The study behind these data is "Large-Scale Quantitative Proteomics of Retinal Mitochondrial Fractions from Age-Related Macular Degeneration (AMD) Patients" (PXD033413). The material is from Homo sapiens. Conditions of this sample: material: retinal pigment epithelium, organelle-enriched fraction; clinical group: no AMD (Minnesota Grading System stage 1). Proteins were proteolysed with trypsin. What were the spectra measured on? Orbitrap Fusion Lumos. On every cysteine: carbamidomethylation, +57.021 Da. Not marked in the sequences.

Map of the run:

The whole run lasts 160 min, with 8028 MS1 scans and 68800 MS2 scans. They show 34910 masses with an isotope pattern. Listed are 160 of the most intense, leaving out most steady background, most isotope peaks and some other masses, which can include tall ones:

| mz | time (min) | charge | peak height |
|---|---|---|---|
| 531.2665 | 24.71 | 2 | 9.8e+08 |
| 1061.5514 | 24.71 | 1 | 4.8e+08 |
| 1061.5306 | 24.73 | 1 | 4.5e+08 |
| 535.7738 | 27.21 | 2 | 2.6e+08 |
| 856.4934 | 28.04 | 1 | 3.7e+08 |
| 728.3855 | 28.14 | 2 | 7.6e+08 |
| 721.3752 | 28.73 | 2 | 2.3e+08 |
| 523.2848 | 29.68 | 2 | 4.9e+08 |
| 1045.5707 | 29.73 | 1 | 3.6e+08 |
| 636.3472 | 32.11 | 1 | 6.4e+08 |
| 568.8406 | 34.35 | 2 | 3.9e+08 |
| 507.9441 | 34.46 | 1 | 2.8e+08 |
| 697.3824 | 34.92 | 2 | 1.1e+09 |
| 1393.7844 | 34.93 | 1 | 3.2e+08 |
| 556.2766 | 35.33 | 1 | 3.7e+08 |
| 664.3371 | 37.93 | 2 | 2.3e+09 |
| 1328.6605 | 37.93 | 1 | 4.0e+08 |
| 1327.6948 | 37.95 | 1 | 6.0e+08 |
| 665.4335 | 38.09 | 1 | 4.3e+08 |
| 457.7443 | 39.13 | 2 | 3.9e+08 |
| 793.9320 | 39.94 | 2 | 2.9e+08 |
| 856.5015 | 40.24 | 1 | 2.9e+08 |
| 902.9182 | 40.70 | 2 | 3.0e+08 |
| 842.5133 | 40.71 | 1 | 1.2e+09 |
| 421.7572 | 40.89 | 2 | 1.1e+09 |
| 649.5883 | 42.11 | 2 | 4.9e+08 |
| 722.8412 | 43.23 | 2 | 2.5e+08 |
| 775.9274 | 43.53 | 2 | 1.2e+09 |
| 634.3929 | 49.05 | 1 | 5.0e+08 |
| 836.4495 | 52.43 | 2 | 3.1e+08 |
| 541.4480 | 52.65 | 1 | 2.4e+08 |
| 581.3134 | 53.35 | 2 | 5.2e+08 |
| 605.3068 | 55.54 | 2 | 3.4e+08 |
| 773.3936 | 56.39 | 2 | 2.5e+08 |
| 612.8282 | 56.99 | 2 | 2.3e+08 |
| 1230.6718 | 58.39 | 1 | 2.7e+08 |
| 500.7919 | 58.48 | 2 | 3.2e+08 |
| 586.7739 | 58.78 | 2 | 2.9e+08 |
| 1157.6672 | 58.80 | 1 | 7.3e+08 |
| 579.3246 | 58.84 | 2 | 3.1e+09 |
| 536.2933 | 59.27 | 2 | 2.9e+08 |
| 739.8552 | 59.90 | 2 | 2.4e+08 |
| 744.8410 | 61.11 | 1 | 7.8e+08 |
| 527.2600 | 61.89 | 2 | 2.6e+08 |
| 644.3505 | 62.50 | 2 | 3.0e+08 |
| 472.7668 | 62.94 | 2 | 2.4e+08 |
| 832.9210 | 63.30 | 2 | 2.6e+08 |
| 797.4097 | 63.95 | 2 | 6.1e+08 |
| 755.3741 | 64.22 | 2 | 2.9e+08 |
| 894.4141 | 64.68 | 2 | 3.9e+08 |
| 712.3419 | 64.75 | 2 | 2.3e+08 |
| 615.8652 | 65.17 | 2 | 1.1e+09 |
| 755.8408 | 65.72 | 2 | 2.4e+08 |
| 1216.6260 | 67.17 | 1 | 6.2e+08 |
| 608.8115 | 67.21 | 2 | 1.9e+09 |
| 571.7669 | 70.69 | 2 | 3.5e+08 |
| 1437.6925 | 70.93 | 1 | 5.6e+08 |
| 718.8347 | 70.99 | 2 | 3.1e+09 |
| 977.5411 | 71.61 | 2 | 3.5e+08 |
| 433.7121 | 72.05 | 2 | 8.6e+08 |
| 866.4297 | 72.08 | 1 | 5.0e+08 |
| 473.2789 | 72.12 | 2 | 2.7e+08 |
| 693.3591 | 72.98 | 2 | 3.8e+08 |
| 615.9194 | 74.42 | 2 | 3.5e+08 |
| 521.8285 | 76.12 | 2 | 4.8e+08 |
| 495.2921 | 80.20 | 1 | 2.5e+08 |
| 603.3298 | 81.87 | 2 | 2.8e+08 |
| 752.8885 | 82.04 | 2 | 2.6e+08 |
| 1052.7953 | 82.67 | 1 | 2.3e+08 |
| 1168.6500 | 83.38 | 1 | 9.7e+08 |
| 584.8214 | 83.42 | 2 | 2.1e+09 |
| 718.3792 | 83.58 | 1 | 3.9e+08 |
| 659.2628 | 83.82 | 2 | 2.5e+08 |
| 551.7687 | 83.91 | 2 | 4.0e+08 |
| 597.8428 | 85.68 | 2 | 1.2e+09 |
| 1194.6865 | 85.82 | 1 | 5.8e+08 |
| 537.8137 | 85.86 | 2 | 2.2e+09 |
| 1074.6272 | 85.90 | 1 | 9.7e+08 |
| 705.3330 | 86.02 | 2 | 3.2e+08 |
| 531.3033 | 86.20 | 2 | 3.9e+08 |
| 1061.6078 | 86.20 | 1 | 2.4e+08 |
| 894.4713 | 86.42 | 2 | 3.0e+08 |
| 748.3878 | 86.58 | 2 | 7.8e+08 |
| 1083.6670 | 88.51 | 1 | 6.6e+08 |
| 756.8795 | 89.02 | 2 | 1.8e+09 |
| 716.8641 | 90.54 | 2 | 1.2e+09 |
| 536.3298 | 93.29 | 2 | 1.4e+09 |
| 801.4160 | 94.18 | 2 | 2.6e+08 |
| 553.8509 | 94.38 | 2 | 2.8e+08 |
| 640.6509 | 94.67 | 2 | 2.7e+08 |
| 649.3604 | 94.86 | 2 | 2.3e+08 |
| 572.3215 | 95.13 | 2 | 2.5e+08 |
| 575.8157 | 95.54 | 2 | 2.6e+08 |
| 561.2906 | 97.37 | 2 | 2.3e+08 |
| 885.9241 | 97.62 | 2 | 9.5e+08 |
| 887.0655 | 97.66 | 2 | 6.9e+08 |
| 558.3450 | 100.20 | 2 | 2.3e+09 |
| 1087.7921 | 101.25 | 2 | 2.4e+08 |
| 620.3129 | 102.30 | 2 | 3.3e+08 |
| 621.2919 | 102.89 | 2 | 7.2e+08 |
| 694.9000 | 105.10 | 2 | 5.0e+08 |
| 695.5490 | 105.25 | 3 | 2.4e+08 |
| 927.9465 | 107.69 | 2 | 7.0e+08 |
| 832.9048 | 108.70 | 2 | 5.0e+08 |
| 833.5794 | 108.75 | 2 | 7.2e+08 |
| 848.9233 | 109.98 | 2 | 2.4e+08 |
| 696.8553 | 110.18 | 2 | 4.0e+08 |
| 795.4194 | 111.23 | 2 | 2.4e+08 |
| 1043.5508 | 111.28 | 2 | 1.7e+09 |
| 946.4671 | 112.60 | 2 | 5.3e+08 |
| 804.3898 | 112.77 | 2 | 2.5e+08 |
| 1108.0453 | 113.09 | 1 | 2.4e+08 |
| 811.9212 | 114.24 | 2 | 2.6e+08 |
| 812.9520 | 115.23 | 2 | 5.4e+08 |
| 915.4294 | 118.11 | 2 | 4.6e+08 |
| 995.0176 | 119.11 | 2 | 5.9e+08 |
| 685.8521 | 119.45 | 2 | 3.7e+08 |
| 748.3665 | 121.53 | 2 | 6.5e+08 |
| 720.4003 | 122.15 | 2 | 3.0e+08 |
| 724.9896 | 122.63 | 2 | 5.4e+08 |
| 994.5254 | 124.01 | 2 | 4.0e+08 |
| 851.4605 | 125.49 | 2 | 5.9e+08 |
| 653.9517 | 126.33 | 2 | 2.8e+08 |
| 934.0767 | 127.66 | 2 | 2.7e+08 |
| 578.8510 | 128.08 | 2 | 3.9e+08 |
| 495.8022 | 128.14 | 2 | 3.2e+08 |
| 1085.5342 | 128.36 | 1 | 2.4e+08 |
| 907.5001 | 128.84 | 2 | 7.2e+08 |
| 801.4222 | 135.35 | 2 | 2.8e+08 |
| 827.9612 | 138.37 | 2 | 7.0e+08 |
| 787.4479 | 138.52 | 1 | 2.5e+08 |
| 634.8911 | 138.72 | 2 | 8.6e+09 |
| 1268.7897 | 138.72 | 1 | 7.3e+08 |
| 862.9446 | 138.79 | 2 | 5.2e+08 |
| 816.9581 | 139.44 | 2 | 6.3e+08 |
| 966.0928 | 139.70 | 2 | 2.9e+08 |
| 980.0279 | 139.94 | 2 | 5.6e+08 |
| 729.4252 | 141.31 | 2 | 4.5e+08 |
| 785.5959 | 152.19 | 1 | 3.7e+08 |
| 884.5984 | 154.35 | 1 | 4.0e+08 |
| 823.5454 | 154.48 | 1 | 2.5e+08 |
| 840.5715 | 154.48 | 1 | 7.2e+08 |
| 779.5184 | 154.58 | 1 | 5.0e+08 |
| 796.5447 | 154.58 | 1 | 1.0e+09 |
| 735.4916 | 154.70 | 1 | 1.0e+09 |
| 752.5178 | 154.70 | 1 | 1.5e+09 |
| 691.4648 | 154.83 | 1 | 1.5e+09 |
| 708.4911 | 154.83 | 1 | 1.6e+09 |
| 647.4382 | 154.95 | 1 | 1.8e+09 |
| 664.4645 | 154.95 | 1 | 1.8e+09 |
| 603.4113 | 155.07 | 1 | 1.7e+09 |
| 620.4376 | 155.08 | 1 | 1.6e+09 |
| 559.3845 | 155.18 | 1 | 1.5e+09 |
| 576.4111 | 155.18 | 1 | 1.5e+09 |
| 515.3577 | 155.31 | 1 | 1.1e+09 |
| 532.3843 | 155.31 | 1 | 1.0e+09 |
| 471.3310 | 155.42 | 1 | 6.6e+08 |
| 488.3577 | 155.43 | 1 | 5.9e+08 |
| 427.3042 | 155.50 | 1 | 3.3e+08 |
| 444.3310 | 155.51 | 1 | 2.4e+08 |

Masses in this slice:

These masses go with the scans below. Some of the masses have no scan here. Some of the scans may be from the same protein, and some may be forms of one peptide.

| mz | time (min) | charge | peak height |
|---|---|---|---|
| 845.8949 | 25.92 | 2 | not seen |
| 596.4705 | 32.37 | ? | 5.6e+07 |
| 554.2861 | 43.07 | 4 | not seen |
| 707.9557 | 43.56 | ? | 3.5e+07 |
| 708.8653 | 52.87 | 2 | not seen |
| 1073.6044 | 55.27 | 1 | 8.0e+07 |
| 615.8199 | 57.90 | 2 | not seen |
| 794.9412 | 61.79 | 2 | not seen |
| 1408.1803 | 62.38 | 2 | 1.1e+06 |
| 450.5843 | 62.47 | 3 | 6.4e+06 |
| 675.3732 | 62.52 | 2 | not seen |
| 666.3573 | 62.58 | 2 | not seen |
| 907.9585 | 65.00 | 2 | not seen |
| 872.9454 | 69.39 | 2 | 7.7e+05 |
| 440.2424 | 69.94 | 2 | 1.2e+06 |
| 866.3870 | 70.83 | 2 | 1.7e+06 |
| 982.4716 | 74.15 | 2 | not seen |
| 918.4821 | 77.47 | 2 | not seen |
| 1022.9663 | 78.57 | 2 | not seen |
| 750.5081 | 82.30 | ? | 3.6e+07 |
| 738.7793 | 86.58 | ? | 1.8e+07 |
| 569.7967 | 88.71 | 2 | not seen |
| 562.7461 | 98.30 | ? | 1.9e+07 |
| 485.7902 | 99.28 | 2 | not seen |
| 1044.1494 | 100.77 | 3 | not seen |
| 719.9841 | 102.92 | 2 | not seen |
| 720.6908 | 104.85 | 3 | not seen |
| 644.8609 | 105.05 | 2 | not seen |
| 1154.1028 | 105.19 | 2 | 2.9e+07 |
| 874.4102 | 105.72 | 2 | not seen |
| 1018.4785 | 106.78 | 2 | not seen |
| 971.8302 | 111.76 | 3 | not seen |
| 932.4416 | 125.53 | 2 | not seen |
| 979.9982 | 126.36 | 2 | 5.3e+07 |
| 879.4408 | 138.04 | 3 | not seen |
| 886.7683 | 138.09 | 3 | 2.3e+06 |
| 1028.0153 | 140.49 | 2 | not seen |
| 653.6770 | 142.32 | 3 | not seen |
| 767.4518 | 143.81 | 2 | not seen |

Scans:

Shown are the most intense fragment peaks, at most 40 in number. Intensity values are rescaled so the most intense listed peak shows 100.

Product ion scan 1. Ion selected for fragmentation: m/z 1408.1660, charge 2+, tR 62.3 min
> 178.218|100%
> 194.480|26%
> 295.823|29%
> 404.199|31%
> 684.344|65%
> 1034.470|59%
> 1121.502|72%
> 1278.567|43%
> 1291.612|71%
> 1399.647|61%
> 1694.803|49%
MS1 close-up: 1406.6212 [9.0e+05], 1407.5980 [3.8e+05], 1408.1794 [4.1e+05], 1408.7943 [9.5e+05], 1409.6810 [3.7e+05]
Peptide call: LFATNHPECLQNVAVSSGSGQNDLEK
Match probability: 0.60
Ion assignments:
684.344: b6+
1034.470: y10+
1121.502: y11+
1291.612: y13+
1399.647: precursor-NH3++

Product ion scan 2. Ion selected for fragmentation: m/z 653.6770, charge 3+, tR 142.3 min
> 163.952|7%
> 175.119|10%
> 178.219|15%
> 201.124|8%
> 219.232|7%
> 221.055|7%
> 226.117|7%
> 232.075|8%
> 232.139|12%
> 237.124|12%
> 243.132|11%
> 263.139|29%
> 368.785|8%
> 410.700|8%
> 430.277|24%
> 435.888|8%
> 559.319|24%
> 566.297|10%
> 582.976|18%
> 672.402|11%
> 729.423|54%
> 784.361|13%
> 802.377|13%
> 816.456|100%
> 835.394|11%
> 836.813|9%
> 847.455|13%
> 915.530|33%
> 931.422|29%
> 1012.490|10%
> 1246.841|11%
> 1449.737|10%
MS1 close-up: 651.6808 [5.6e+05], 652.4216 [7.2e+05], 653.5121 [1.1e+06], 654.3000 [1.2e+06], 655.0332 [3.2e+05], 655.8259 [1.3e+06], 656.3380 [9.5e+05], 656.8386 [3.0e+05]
Peptide call: ACADVTLAELVSGLEVVGR
Match probability: 0.99
Ion assignments:
175.119: y1+
201.124: internal-VT
232.075: b2+
232.139: y2+
243.132: internal-EL
430.277: y4+
559.319: y5+
672.402: y6+
729.423: y7+
784.361: b8-H2O+
802.377: b8+
816.456: y8+
915.530: y9+
931.422: b9+

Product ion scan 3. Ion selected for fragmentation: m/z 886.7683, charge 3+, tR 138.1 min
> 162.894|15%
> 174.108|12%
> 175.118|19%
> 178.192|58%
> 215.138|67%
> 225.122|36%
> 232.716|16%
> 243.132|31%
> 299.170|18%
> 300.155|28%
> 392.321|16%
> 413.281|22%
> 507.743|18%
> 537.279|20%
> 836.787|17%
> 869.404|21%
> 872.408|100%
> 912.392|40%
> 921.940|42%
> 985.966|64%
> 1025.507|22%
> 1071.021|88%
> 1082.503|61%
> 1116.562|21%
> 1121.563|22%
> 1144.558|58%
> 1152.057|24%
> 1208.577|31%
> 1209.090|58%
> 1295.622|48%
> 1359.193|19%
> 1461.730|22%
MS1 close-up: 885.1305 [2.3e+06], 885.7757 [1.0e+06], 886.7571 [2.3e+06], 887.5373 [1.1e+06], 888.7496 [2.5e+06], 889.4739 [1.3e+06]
Peptide call: ELGAFGLQVPSELGGVGLCNTQYAR, carrying a sodium ion in place of a proton (+21.982 Da) at an undetermined site
Match probability: 0.90
Ion assignments:
175.118: y1+
215.138: a2+
225.122: b2-H2O+
243.132: b2+
299.170: internal-GLQ
300.155: b3+
537.279: y4+
872.408: y16++
912.392: y7+
921.940: y17++
985.966: y18++
1071.021: y20++
1082.503: y9+
1144.558: y21++
1208.577: y23++
1295.622: y12+

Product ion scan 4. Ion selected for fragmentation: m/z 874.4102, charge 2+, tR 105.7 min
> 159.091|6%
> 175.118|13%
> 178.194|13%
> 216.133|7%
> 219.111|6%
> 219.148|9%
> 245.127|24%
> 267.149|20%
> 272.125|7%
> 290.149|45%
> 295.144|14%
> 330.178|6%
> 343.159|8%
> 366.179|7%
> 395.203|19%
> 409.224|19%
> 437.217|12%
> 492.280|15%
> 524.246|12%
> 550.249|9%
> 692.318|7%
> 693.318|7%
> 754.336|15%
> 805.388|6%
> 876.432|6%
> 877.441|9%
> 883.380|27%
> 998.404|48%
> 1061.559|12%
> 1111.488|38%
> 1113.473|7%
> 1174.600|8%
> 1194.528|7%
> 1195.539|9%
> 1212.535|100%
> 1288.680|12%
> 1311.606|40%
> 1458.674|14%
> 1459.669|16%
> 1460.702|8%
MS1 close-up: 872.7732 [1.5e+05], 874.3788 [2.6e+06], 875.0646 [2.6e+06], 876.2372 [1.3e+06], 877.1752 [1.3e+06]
Peptide call: AAFFVTLDETEEGYR
Match probability: 0.99
Ion assignments:
175.118: y1+
219.111: internal-AF
267.149: internal-FF-CO
290.149: b3+
295.144: internal-FF
366.179: internal-AFF
395.203: y3+
409.224: a4+
437.217: b4+
524.246: y4+
754.336: y6+
883.380: y7+
998.404: y8+
1111.488: y9+
1194.528: y10-H2O+
1195.539: y10-H2O+ M+1
1212.535: y10+
1311.606: y11+
1458.674: y12+
1459.669: y12+ M+1

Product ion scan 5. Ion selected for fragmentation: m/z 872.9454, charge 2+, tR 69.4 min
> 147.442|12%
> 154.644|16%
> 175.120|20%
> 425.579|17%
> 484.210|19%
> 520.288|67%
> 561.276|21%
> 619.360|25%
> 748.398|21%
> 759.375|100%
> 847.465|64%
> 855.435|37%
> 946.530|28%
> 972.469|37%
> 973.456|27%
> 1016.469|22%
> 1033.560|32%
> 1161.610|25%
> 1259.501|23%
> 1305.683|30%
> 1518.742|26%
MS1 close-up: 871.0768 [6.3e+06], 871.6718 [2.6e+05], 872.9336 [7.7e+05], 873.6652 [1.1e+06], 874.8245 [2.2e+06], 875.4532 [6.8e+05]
Peptide call: INPDGSQSVVEVPYAR[Methyl]
Match probability: 0.55
Ion assignments:
520.288: y4+
619.360: y5+
748.398: y6+
759.375: y14++
847.465: y7+
946.530: y8+
1033.560: y9+
1161.610: y10+
1305.683: y12+

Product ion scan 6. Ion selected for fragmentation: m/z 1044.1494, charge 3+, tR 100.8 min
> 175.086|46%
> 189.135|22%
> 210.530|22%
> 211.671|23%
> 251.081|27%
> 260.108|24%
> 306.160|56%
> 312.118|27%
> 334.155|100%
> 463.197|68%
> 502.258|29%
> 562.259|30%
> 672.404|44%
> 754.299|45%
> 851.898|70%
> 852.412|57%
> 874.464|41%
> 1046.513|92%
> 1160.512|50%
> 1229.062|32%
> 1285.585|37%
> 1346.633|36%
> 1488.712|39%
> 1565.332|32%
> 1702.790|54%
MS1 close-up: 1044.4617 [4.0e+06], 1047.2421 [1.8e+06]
Peptide call: FWEVISDEHGIDPTGTYHGDSDLQLER[Methyl]
Match probability: 0.35
Close rivals: FWEVISDEHGIDPTGTYHGDSDLQLE[Methyl]R (prob. 0.05)
Positional isomers that this scan does not fully resolve.
Ion assignments for the first candidate:
189.135: y1+
306.160: a2+
334.155: b2+
463.197: b3+
672.404: y5+
851.898: y15++
874.464: y7+
1046.513: y9+
1346.633: y11+
1702.790: y15+

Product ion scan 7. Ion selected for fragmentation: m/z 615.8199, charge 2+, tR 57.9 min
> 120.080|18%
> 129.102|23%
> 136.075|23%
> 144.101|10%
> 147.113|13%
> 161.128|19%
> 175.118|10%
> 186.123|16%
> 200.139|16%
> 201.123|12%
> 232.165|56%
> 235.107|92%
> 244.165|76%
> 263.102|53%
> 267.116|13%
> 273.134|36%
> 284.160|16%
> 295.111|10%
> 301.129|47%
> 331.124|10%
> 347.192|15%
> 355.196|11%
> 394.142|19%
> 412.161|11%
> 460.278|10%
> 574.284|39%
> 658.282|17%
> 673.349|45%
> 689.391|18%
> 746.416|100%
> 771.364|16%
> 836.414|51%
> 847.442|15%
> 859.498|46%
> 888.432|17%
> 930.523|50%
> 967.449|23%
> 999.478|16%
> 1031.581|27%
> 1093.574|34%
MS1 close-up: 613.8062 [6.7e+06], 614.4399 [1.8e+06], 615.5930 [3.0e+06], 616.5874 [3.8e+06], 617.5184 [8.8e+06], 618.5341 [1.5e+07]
Peptide call: no reliable match

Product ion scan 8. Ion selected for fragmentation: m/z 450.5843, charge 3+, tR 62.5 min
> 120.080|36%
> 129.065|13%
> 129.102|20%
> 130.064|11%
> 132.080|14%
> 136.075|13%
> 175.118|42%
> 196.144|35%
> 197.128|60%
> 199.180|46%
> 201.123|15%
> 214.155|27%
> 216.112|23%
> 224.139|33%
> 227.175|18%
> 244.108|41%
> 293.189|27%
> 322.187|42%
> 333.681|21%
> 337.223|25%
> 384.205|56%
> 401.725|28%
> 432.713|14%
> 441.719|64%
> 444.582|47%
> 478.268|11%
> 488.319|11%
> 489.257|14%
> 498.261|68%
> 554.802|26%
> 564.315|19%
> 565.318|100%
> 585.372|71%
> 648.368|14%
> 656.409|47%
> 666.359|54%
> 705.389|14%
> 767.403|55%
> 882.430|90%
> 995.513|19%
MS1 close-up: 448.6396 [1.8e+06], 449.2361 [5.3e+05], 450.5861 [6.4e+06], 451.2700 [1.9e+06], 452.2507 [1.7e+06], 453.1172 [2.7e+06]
Peptide call: QLLLDTTDKFR
Match probability: 0.99
Ion assignments:
120.080: imm F
175.118: y1+
199.180: internal-LL-CO
214.155: a2+
224.139: b2-H2O+
227.175: internal-LL
322.187: y2+
333.681: y5++
337.223: b3-H2O+
384.205: y6++
432.713: y7-H2O++
441.719: y7++
444.582: precursor-H2O+++
489.257: y8-H2O++
498.261: y8++
554.802: y9++
666.359: y5+
767.403: y6+
882.430: y7+
995.513: y8+

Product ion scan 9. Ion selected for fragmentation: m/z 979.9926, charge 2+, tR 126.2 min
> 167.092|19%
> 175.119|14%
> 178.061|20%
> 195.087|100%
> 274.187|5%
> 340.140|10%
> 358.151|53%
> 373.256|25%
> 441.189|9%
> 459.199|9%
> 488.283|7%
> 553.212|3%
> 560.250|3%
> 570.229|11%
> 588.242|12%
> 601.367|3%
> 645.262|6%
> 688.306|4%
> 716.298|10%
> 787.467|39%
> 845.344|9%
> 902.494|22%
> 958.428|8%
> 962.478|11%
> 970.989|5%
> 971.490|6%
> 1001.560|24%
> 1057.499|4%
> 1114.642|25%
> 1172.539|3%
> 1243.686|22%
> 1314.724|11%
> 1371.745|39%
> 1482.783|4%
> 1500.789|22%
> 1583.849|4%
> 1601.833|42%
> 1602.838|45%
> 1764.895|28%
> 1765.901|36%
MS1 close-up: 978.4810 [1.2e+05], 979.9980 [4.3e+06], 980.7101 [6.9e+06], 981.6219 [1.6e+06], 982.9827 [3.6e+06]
Peptide call: GHYTEGAELVDSVLDVVR
Match probability: 0.99
Ion assignments:
167.092: a2+
175.119: y1+
195.087: b2+
274.187: y2+
340.140: b3-H2O+
358.151: b3+
373.256: y3+
441.189: b4-H2O+
459.199: b4+
488.283: y4+
570.229: b5-H2O+
588.242: b5+
601.367: y5+
645.262: b6+
688.306: a7+
716.298: b7+
787.467: y7+
845.344: b8+
902.494: y8+
958.428: b9+
970.989: precursor-H2O++
971.490: precursor-NH3++
1001.560: y9+
1057.499: b10+
1114.642: y10+
1243.686: y11+
1314.724: y12+
1371.745: y13+
1482.783: y14-H2O+
1500.789: y14+
1601.833: y15+
1602.838: y15+ M+1
1764.895: y16+
1765.901: y16+ M+1

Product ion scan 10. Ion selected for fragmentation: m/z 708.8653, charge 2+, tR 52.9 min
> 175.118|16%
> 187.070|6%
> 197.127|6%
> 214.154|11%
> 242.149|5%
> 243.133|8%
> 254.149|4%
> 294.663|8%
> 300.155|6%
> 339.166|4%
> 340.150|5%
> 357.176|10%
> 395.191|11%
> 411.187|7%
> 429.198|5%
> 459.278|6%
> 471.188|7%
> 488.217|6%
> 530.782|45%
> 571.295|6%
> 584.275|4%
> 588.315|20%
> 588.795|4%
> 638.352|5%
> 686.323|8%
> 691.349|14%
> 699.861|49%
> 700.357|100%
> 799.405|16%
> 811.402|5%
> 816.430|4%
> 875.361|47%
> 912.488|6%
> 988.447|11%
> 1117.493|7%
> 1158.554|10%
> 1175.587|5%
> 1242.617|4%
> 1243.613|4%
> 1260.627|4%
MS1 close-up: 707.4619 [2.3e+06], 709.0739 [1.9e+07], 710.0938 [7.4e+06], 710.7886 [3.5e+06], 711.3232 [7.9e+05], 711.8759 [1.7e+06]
Peptide call: QLDMILDEQRR
Match probability: 0.99
Ion assignments:
175.118: y1+
214.154: a2+
242.149: b2+
339.166: b3-H2O+
340.150: b3-NH3+
357.176: b3+
459.278: y3+
471.188: b4-NH3+
488.217: b4+
530.782: y8++
571.295: y4-NH3+
584.275: b5-NH3+
588.315: y4+
686.323: y5-NH3+
699.861: precursor-H2O++
700.357: precursor-NH3++
799.405: y6-NH3+
811.402: b7-H2O+
816.430: y6+
912.488: y7-NH3+
1158.554: y9-NH3+
1175.587: y9+
1242.617: b10+
1243.613: b10+ M+1
Looks chimeric with: EGLELPEDEEEK/2 at m/z 708.82, with b2+ 187.070, b3+ 300.155, b4+ 429.198, y7+ 875.361, y8+ 988.447, y9+ 1117.493

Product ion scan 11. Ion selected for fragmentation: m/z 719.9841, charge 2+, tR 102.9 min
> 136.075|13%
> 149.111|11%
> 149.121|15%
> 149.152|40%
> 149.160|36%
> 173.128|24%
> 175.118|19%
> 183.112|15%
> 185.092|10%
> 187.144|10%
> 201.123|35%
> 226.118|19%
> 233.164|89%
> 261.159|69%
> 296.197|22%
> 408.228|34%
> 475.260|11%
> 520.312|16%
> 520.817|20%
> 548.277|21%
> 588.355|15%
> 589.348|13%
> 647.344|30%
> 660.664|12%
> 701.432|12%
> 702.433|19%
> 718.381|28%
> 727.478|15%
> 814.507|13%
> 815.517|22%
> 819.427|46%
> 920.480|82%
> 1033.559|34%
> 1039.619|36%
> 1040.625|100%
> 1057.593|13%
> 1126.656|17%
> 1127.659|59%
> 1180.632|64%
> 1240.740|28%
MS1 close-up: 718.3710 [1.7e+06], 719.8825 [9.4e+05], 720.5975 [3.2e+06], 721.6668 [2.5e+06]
Peptide call: unknown
Several fragments fit a peptide of similar m/z: FIFLTTAVTNSAR/2 at m/z 720.89, with y1+ 175.118, b2+ 261.159, b3+ 408.228, y5+ 548.277, y6+ 647.344, y7+ 718.381, y8+ 819.427, y9+ 920.480, y10+ 1033.559, y11+ 1180.632

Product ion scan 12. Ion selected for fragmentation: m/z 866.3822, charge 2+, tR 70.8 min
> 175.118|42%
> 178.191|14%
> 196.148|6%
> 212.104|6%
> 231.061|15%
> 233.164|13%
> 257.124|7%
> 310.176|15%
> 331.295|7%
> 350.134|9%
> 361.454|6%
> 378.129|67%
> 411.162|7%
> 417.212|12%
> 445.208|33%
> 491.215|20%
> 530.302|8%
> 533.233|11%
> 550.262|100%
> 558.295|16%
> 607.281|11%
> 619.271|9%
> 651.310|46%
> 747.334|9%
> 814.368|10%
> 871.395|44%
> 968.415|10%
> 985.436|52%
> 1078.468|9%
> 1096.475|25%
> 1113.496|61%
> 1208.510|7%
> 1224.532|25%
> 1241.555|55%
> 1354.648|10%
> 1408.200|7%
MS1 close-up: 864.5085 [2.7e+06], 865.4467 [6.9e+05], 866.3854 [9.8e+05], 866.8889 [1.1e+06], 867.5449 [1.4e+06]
Peptide call: DDFLQQNGYTPYDR
Match probability: 0.99
Ion assignments:
175.118: y1+
231.061: b2+
257.124: internal-QQ
350.134: a3+
378.129: b3+
491.215: b4+
533.233: y4-NH3+
550.262: y4+
619.271: b5+
651.310: y5+
747.334: b6+
814.368: y6+
871.395: y7+
968.415: y8-NH3+
985.436: y8+
1096.475: y9-NH3+
1113.496: y9+
1224.532: y10-NH3+
1241.555: y10+
1354.648: y11+

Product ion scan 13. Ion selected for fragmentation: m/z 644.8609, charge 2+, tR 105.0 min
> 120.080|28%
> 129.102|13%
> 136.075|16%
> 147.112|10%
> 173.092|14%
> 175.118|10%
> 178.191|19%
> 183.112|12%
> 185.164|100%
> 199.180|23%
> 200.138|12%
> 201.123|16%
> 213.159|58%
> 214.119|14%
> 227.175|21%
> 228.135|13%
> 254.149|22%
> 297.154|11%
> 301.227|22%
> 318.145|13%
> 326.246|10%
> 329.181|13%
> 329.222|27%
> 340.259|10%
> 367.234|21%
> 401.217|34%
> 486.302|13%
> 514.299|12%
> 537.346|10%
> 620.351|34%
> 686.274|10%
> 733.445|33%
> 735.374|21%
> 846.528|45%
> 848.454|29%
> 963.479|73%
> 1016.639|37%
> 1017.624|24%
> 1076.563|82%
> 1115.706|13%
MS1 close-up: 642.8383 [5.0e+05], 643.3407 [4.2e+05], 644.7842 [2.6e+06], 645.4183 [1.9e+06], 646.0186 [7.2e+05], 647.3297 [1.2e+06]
Peptide call: VLLDLDMQTIK
Match probability: 0.99
Ion assignments:
129.102: y1-H2O+
147.112: y1+
185.164: a2+
199.180: internal-LL-CO
213.159: b2+
227.175: internal-LL
326.246: b3+
620.351: y5+
735.374: y6+
848.454: y7+
963.479: y8+
1076.563: y9+
Looks chimeric with: ATVGILITTIASK/2 at m/z 644.40, with b2+ 173.092, b4+ 329.181, y7+ 733.445, y8+ 846.528, y10+ 1016.639, y11+ 1115.706

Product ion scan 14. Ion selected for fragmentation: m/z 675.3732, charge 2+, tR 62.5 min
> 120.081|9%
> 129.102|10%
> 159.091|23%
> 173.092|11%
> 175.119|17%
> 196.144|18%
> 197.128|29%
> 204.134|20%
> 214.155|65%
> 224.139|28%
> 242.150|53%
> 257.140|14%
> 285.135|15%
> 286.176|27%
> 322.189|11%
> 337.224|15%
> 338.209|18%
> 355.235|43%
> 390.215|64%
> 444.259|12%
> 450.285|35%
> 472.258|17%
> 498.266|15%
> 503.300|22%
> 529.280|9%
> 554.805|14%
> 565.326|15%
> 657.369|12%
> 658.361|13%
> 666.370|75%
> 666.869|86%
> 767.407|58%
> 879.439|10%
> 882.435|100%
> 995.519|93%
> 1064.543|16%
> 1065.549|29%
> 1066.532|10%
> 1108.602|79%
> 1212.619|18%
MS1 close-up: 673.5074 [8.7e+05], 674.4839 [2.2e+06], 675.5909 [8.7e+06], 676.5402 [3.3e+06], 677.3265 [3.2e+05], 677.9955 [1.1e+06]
Same neutral mass as scan 8, at another charge and at about the same time. The peaks in common include scan 8's y1+, y2+, y6+, y7+, y8+, y8++ and y9++.
Peptide call: QLLLDTTDKFR
Match probability: 0.99
Ion assignments:
120.081: imm F
175.119: y1+
214.155: a2+
224.139: b2-H2O+
242.150: b2+
322.189: y2+
337.224: b3-H2O+
338.209: b3-NH3+
355.235: b3+
450.285: y3+
498.266: y8++
554.805: y9++
666.869: precursor-NH3++
767.407: y6+
882.435: y7+
995.519: y8+
1108.602: y9+

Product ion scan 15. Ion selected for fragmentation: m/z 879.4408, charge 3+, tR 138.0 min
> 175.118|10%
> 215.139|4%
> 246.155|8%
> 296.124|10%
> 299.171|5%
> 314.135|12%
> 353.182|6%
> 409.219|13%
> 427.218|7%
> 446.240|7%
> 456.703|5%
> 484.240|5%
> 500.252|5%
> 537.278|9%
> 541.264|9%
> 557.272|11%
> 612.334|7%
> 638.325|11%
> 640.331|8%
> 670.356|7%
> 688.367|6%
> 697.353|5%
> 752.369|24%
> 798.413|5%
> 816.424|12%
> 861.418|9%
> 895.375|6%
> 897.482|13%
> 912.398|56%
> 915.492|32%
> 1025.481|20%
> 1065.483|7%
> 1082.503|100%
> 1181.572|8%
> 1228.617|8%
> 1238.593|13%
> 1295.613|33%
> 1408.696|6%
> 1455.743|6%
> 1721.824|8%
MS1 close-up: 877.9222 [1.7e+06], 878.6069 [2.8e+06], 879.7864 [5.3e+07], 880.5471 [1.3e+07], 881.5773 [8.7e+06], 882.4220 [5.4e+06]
Relative to scan 3, the neutral mass is about 21.98 Da lighter. The peaks in common include scan 3's y1+, y4+, y7+, y9+ and y12+. Shifted by that mass, divided by the ion's charge: scan 3's y16++ to 861.418.
Peptide call: ELGAFGLQVPSELGGVGLCNTQYAR
Match probability: 0.99
Ion assignments:
175.118: y1+
215.139: a2+
246.155: y2+
296.124: internal-PSE-H2O
299.171: internal-GLQ
314.135: internal-PSE
353.182: b4-H2O+
409.219: y3+
427.218: internal-PSEL
446.240: internal-FGLQ
456.703: y7++
484.240: internal-PSELG
500.252: b5-H2O+
537.278: y4+
541.264: internal-PSELGG
557.272: b6-H2O+
638.325: y5+
670.356: b7-H2O+
688.367: b7+
752.369: y6+
798.413: b8-H2O+
816.424: b8+
861.418: y16++
895.375: y7-NH3+
897.482: b9-H2O+
912.398: y7+
915.492: b9+
1025.481: y8+
1065.483: y9-NH3+
1082.503: y9+
1181.572: y10+
1228.617: b12+
1238.593: y11+
1295.613: y12+
1408.696: y13+
1455.743: b15+
1721.824: y16+

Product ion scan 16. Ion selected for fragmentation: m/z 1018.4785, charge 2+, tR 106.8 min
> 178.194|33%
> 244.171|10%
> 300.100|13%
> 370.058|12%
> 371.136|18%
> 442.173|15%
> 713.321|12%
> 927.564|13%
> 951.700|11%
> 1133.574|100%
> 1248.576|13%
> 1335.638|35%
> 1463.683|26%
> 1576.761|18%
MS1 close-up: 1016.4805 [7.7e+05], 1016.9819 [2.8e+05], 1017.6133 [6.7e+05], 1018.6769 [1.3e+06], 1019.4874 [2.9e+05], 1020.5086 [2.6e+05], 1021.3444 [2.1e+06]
Peptide call: EGMAALQSDPWQQE[Methyl]LYR
Match probability: 0.25
Close rivals: EGMAALQSDPWQQELYR[Methyl] (prob. 0.10)
Positional isomers that this scan does not fully resolve.
Ion assignments for the first candidate:
300.100: b3-H2O+
371.136: b4-H2O+
442.173: b5-H2O+
1133.574: y8+
1248.576: y9+
1335.638: y10+
1463.683: y11+
1576.761: y12+

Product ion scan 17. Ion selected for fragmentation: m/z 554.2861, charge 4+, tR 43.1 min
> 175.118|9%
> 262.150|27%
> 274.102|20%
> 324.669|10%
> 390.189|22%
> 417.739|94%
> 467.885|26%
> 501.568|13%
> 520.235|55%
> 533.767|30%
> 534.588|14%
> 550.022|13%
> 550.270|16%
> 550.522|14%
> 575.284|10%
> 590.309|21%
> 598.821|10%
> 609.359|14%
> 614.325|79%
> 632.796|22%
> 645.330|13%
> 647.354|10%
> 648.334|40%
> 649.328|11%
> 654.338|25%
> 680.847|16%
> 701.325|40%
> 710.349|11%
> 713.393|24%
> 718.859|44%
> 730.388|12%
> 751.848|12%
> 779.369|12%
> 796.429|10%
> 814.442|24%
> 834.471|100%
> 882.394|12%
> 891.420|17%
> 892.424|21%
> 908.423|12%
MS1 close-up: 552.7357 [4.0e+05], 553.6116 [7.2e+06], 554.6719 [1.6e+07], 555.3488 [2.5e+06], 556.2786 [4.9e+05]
Peptide call: no reliable match
Several fragments fit a peptide of similar m/z: LRGTADVTHDLQEMKEESR/4 at m/z 554.52, with y1+ 175.118, y2+ 262.150, y4+ 520.235, b6+ 614.325, y5+ 648.334, b7+ 713.393, y6+ 779.369, b8+ 814.442

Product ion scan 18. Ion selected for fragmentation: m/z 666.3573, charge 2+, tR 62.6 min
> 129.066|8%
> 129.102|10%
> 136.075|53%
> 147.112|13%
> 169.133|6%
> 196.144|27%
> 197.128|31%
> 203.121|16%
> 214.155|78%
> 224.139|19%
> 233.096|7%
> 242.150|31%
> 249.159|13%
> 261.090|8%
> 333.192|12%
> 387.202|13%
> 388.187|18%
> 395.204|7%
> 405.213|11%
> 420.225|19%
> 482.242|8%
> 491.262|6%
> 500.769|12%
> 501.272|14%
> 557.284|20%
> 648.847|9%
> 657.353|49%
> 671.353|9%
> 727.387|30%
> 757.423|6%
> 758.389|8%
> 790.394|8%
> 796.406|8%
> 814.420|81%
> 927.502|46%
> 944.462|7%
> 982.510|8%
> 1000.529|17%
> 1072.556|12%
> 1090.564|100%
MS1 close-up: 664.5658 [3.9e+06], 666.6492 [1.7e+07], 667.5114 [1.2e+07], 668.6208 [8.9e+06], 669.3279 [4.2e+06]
Peptide call: QIYLSGLHSWK
Match probability: 0.99
Ion assignments:
129.102: y1-H2O+
136.075: imm Y
147.112: y1+
214.155: a2+
224.139: b2-H2O+
242.150: b2+
333.192: y2+
387.202: b3-H2O+
388.187: b3-NH3+
395.204: internal-SGLH
405.213: b3+
420.225: y3+
491.262: b9-H2O++
501.272: b4-NH3+
557.284: y4+
657.353: precursor-H2O++
727.387: y6+
757.423: b7-H2O+
796.406: y7-H2O+
814.420: y7+
927.502: y8+
1072.556: y9-H2O+
1090.564: y9+

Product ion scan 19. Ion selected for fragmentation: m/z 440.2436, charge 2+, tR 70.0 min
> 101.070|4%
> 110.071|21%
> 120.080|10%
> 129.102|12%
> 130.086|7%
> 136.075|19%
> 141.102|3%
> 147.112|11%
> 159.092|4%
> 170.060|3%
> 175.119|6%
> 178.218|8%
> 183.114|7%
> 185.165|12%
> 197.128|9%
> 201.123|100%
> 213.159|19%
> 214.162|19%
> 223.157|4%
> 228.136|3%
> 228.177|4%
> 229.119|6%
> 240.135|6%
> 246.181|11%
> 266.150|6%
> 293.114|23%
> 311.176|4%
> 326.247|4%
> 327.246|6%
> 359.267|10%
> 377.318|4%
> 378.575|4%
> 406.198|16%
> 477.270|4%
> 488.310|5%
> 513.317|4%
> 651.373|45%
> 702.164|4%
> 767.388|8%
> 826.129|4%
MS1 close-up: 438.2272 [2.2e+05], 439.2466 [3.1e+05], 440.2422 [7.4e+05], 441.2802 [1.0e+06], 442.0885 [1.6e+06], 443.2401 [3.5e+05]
Peptide call: DIYELVK
Match probability: 0.99
Ion assignments:
129.102: y1-H2O+
130.086: y1-NH3+
136.075: imm Y
147.112: y1+
185.165: internal-LV-CO
201.123: a2+
213.159: internal-LV
229.119: b2+
246.181: y2+
293.114: internal-YE
359.267: y3+
406.198: internal-IYE
488.310: y4+
651.373: y5+

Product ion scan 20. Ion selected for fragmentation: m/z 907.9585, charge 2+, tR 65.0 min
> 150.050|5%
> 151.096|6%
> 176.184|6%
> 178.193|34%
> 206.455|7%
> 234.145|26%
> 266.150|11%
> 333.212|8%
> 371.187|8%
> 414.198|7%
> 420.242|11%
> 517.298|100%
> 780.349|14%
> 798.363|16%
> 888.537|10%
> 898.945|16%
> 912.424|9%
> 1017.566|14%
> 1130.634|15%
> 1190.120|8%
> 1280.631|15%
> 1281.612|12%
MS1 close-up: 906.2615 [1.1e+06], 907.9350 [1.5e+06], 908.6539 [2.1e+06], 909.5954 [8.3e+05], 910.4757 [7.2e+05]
Peptide call: [Gln->pyro-Glu]-QQDSDKLNSLSVPSVSK
Match probability: 0.90
Ion assignments:
234.145: y2+
333.212: y3+
420.242: y4+
517.298: y5+
780.349: b7-H2O+
798.363: b7+
898.945: precursor-H2O++
1017.566: y10+
1130.634: y11+
1280.631: b12-H2O+
1281.612: b12-NH3+

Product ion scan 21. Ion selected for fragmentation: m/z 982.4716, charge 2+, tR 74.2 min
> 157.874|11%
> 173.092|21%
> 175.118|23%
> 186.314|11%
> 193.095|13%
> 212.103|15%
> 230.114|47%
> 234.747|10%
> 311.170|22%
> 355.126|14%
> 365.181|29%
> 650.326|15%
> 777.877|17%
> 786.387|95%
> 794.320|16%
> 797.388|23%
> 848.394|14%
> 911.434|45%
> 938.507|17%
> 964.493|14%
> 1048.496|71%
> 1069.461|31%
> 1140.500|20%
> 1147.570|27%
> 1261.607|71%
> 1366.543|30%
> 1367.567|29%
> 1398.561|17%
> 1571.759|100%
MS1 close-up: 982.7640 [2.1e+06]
Peptide call: TAGYPNVNVHNFTTSWR
Match probability: 0.99
Ion assignments:
173.092: b2+
175.118: y1+
212.103: b3-H2O+
230.114: b3+
311.170: internal-PNV
650.326: y5+
777.877: y13-NH3++
786.387: y13++
797.388: y6+
911.434: y7+
1048.496: y8+
1147.570: y9+
1261.607: y10+
1571.759: y13+

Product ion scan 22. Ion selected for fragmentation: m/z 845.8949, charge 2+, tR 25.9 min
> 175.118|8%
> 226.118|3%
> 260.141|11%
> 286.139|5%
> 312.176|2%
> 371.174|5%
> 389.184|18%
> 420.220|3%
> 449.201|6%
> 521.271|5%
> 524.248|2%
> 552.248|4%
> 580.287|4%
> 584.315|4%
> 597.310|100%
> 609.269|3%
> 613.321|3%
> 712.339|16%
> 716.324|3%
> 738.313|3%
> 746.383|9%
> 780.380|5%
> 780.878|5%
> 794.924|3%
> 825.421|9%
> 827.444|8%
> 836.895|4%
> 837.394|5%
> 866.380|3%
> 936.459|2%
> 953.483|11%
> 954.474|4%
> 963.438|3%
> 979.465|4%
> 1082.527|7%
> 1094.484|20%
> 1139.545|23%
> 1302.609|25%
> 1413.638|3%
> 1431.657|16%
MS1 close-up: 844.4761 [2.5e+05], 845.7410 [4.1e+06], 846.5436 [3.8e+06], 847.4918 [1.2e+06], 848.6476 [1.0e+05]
Peptide call: MKEYGEQIDPSTHR
Match probability: 0.99
Ion assignments:
175.118: y1+
260.141: b2+
286.139: internal-PST
312.176: y2+
371.174: b3-H2O+
389.184: b3+
552.248: b4+
580.287: y5-NH3+
597.310: y5+
609.269: b5+
712.339: y6+
716.324: y12++
738.313: b6+
780.380: y13++
780.878: y13++ M+1
825.421: y7+
836.895: precursor-H2O++
837.394: precursor-NH3++
866.380: b7+
936.459: y8-NH3+
953.483: y8+
979.465: b8+
1082.527: y9+
1094.484: b9+
1139.545: y10+
1302.609: y11+
1413.638: y12-H2O+
1431.657: y12+

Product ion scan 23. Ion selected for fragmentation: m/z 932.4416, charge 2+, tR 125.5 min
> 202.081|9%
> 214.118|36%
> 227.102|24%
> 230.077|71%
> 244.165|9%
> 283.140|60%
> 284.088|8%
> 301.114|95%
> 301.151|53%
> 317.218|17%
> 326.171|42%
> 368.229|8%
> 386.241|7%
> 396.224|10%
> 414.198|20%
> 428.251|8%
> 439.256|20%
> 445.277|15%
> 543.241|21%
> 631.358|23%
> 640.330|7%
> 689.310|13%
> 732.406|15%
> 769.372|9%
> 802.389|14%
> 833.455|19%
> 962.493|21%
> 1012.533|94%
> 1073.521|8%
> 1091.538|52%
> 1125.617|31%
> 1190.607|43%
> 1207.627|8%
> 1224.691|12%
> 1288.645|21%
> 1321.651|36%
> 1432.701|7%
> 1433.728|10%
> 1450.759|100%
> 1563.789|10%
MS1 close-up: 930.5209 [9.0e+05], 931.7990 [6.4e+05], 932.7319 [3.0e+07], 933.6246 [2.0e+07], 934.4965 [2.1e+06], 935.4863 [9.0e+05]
Peptide call: NDALEMVEETTWQGLK
Match probability: 0.99
Ion assignments:
202.081: a2+
230.077: b2+
284.088: b3-NH3+
301.114: b3+
317.218: y3+
414.198: b4+
428.251: y4-NH3+
445.277: y4+
543.241: b5+
631.358: y5+
732.406: y6+
833.455: y7+
962.493: y8+
1073.521: y9-H2O+
1091.538: y9+
1190.607: y10+
1321.651: y11+
1563.789: y13+

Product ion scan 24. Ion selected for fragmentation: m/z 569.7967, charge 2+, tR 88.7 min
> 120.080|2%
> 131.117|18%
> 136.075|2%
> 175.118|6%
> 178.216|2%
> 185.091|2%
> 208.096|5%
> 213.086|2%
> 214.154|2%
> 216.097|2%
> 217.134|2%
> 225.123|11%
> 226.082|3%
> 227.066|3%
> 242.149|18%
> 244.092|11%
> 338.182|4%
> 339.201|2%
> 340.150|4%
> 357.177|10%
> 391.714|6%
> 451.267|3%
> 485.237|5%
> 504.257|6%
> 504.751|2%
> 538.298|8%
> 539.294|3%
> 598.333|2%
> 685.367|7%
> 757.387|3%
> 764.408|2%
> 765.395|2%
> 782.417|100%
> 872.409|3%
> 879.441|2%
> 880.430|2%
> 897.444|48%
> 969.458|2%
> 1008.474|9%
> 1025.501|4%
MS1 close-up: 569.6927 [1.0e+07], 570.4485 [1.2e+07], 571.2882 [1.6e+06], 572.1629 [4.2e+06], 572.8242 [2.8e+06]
Peptide call: LQDPFSLYR
Match probability: 0.99
Ion assignments:
120.080: imm F
136.075: imm Y
175.118: y1+
185.091: internal-DP-CO
213.086: internal-DP
214.154: a2+
216.097: internal-QD-CO
225.123: b2-NH3+
242.149: b2+
244.092: internal-QD
338.182: y2+
340.150: b3-NH3+
357.177: b3+
391.714: y6++
451.267: y3+
538.298: y4+
685.367: y5+
764.408: y6-H2O+
765.395: y6-NH3+
782.417: y6+
879.441: y7-H2O+
897.444: y7+
1008.474: y8-NH3+
1025.501: y8+

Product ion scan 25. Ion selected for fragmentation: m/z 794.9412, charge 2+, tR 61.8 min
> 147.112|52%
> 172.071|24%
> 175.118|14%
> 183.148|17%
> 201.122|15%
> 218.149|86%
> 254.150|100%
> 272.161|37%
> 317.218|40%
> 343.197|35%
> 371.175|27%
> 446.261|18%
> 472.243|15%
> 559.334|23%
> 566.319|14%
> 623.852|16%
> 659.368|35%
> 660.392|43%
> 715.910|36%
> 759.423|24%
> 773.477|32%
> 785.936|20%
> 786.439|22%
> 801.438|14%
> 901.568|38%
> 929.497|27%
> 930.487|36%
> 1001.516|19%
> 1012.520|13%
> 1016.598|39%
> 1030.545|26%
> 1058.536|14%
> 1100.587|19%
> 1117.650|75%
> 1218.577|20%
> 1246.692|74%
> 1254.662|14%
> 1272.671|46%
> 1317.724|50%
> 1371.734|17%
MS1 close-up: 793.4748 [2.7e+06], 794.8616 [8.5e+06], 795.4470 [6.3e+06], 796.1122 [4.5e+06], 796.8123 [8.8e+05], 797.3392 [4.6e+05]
Peptide call: ASLAETDKITLEVAK
Match probability: 0.99
Ion assignments:
147.112: y1+
201.122: y2-NH3+
218.149: y2+
254.150: b3-H2O+
272.161: b3+
317.218: y3+
343.197: b4+
446.261: y4+
472.243: b5+
559.334: y10++
623.852: y11++
659.368: y12++
660.392: y6+
715.910: y13++
759.423: y14++
773.477: y7+
785.936: precursor-H2O++
786.439: precursor-NH3++
901.568: y8+
929.497: b9+
1012.520: b10-H2O+
1016.598: y9+
1030.545: b10+
1117.650: y10+
1246.692: y11+
1254.662: b12-H2O+
1272.671: b12+
1317.724: y12+
1371.734: b13+

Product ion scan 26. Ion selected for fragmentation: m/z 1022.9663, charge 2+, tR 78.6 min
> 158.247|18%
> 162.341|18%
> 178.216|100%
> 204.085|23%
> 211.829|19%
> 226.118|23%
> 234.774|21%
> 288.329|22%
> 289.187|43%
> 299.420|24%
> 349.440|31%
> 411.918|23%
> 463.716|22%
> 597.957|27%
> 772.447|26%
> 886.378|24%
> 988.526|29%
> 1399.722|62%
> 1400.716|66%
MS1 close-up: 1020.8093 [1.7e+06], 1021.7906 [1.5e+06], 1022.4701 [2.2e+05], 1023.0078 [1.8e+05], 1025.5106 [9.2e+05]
Peptide call: NENTEGSPQEDGVELEGLK
Match probability: 0.35
Close rivals: DDANNDPQWSEEQLIAAK picked at isotope +1 (prob. 0.20)
Different peptides fit this precursor.
Ion assignments for the first candidate:
1400.716: y13+

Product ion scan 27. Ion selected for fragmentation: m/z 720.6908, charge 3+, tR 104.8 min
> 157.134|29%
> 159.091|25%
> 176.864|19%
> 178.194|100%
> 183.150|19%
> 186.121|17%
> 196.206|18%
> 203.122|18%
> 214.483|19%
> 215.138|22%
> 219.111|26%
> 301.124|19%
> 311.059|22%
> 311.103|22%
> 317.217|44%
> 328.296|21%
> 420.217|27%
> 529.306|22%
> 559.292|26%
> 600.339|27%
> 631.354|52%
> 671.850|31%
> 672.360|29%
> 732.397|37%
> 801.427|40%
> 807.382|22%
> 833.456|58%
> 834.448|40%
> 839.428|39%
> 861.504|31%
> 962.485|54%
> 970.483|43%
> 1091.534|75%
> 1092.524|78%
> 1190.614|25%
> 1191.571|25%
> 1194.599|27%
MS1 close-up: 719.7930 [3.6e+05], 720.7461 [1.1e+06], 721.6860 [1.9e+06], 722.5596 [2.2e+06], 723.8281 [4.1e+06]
Compared with scan 23, the neutral mass is about 296.18 Da heavier. The peaks in common include that scan's y3+, y5+, y6+, y7+, y8+, y9+ and y10+. Moved by the same mass: scan 23's b5+ to 839.428 (b8+ here).
Peptide call: PAKNDALEMVEETTWQGLK
Match probability: 0.90
Ion assignments:
159.091: imm W
317.217: y3+
420.217: b8++
631.354: y5+
732.397: y6+
833.456: y7+
839.428: b8+
962.485: y8+
970.483: b9+
1091.534: y9+
1190.614: y10+

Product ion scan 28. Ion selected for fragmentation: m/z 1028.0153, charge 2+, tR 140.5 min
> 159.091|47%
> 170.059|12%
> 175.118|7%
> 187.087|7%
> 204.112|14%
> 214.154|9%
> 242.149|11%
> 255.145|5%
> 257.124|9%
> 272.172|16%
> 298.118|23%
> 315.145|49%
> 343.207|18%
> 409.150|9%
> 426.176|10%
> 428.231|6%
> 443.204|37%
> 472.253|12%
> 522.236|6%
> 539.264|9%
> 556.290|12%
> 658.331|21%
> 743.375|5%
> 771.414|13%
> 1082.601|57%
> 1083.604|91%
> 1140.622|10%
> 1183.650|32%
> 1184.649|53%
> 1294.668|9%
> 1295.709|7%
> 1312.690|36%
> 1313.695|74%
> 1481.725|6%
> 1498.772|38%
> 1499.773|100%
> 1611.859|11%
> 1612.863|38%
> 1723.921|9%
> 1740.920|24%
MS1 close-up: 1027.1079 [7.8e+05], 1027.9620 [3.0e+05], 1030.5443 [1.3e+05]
Peptide call: no confident match

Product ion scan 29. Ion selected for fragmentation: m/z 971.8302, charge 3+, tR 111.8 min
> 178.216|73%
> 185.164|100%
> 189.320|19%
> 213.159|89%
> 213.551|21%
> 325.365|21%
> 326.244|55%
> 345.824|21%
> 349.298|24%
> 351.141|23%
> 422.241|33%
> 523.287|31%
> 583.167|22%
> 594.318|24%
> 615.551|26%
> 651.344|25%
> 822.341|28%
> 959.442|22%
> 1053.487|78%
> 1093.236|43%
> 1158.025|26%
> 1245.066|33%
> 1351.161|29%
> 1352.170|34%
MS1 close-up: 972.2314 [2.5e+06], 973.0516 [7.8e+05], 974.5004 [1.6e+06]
Peptide call: VILVSSSLSDRDQSLFLSADEGATFQK
Match probability: 0.90
Ion assignments:
185.164: a2+
213.159: b2+
326.244: b3+
422.241: y3+
523.287: y4+
594.318: y5+
651.344: y6+
1053.487: y10+
1351.161: y25++

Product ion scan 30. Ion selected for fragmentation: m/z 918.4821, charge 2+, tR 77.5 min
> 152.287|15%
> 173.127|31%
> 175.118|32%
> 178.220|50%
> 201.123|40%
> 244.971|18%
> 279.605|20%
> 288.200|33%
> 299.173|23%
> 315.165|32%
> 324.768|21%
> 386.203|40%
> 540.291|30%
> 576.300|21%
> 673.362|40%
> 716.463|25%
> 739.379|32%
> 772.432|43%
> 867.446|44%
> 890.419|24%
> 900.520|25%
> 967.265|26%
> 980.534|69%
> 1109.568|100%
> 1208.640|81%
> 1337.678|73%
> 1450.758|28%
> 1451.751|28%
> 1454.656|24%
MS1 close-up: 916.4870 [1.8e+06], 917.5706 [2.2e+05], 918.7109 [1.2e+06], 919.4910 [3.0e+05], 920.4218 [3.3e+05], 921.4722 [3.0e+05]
Peptide call: TVNALEVELQAQHN[Deamidated]LR
Match probability: 0.95
Ion assignments:
173.127: a2+
175.118: y1+
201.123: b2+
288.200: y2+
299.173: internal-NAL
315.165: b3+
386.203: b4+
540.291: y4+
739.379: y6+
867.446: y7+
980.534: y8+
1109.568: y9+
1208.640: y10+
1337.678: y11+
1450.758: y12+
1451.751: y12+ M+1

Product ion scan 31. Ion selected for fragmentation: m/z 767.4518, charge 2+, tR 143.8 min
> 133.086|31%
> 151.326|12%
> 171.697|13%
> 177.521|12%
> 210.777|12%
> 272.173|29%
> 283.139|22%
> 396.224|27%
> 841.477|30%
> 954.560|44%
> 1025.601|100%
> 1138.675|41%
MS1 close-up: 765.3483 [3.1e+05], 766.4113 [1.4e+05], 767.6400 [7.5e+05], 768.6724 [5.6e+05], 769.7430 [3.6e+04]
Peptide call: GPQLLALVEEVLPR
Match probability: 0.90
Ion assignments:
272.173: y2+
283.139: b3+
396.224: b4+
841.477: y7+
954.560: y8+
1025.601: y9+
1138.675: y10+

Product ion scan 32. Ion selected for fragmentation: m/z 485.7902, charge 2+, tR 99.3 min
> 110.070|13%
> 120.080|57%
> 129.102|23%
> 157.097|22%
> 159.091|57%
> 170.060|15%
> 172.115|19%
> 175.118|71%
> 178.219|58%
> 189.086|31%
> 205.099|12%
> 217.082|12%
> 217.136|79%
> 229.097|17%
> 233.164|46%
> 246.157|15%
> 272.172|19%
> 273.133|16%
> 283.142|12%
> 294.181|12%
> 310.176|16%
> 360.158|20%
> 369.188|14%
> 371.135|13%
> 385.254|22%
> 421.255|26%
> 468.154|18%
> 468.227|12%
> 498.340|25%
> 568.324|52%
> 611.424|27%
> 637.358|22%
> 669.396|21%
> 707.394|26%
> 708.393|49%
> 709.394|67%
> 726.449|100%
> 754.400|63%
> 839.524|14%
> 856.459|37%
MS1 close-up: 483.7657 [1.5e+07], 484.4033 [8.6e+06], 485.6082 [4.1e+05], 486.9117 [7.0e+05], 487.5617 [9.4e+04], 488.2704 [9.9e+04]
Peptide call: MIDLIIPR
Match probability: 0.99
Ion assignments:
175.118: y1+
217.136: a2+
272.172: y2+
360.158: b3+
385.254: y3+
498.340: y4+
568.324: b5-H2O+
611.424: y5+
726.449: y6+
839.524: y7+

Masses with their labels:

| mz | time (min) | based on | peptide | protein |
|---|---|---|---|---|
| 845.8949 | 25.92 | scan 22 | MKEYGEQIDPSTHR | CNPY2 |
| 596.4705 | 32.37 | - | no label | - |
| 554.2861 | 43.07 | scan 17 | no label | - |
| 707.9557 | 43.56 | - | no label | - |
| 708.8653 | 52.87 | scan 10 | QLDMILDEQRR | LMAN1 |
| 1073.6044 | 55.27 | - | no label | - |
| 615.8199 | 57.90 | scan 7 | no label | - |
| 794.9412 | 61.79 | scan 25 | ASLAETDKITLEVAK | ATP6V1A |
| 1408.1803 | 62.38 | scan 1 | LFATNHPECLQNVAVSSGSGQNDLEK (uncertain) | GMPR, if the peptide is right |
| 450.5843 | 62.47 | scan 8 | QLLLDTTDKFR | SPTBN2 |
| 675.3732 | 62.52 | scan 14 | QLLLDTTDKFR | SPTBN2 |
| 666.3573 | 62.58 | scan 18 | QIYLSGLHSWK | CPT1A |
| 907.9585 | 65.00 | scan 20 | [Gln->pyro-Glu]-QQDSDKLNSLSVPSVSK | CAMLG |
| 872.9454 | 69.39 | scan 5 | INPDGSQSVVEVPYAR[Methyl] (uncertain) | CNPY2, if the peptide is right |
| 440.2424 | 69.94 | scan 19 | DIYELVK | RAB39B |
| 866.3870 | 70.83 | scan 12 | DDFLQQNGYTPYDR | ATP6V1A |
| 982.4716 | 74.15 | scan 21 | TAGYPNVNVHNFTTSWR | SPTBN2 |
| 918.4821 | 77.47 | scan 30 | TVNALEVELQAQHN[Deamidated]LR | - |
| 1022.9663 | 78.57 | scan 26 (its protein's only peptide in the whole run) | NENTEGSPQEDGVELEGLK (only a guess) | TOP2A, if the peptide is right (rests on one peptide) |
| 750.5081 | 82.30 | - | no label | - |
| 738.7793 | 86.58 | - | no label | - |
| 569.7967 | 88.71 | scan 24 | LQDPFSLYR | SDHB |
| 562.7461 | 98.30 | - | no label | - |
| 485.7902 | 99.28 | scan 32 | MIDLIIPR | ALDH18A1 |
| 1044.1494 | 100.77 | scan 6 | FWEVISDEHGIDPTGTYHGDSDLQLER[Methyl] (only a guess) | TUBB4B (or a close relative), if the peptide is right |
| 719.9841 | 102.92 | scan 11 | no label | - |
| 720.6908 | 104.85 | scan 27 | PAKNDALEMVEETTWQGLK | ACADVL |
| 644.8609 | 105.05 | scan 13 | VLLDLDMQTIK | ABCA5 |
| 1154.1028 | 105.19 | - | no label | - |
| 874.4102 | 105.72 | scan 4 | AAFFVTLDETEEGYR | CPT1A |
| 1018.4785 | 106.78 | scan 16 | EGMAALQSDPWQQE[Methyl]LYR (only a guess) | ACADVL, if the peptide is right |
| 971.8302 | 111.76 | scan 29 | VILVSSSLSDRDQSLFLSADEGATFQK | SORCS2 |
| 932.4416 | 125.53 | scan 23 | NDALEMVEETTWQGLK | ACADVL |
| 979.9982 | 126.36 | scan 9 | GHYTEGAELVDSVLDVVR | TUBB4B (or a close relative) |
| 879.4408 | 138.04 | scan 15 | ELGAFGLQVPSELGGVGLCNTQYAR | ACADVL |
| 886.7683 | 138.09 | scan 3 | ELGAFGLQVPSELGGVGLCNTQYAR with a sodium ion in place of a proton (+21.982 Da) (unlocalised) | ACADVL |
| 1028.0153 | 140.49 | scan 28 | no label | - |
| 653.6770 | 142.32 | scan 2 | ACADVTLAELVSGLEVVGR | GNB3 |
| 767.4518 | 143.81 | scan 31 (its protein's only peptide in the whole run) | GPQLLALVEEVLPR | PODXL2 (rests on one peptide) |

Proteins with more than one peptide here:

- Scans 3, 15, 23 and 27: 3 peptides of Very long-chain specific acyl-CoA dehydrogenase, mitochondrial (ACADVL, P49748). These scans cover residues 119-162 of its 655 residues. Scan 16 may belong here too.
- Scans 4 and 18: 2 peptides of Carnitine O-palmitoyltransferase 1, liver isoform (CPT1A, P50416). These scans cover residues 30-40 and 414-428 of its 773 residues.
- Scans 8, 14 and 21: 2 peptides of Spectrin beta chain, non-erythrocytic 2 (SPTBN2, O15020). These scans cover residues 190-206 and 1901-1911 of its 2390 residues.
- Scans 12 and 25: 2 peptides of V-type proton ATPase catalytic subunit A (ATP6V1A, P38606). These scans cover residues 499-513 and 517-530 of its 617 residues.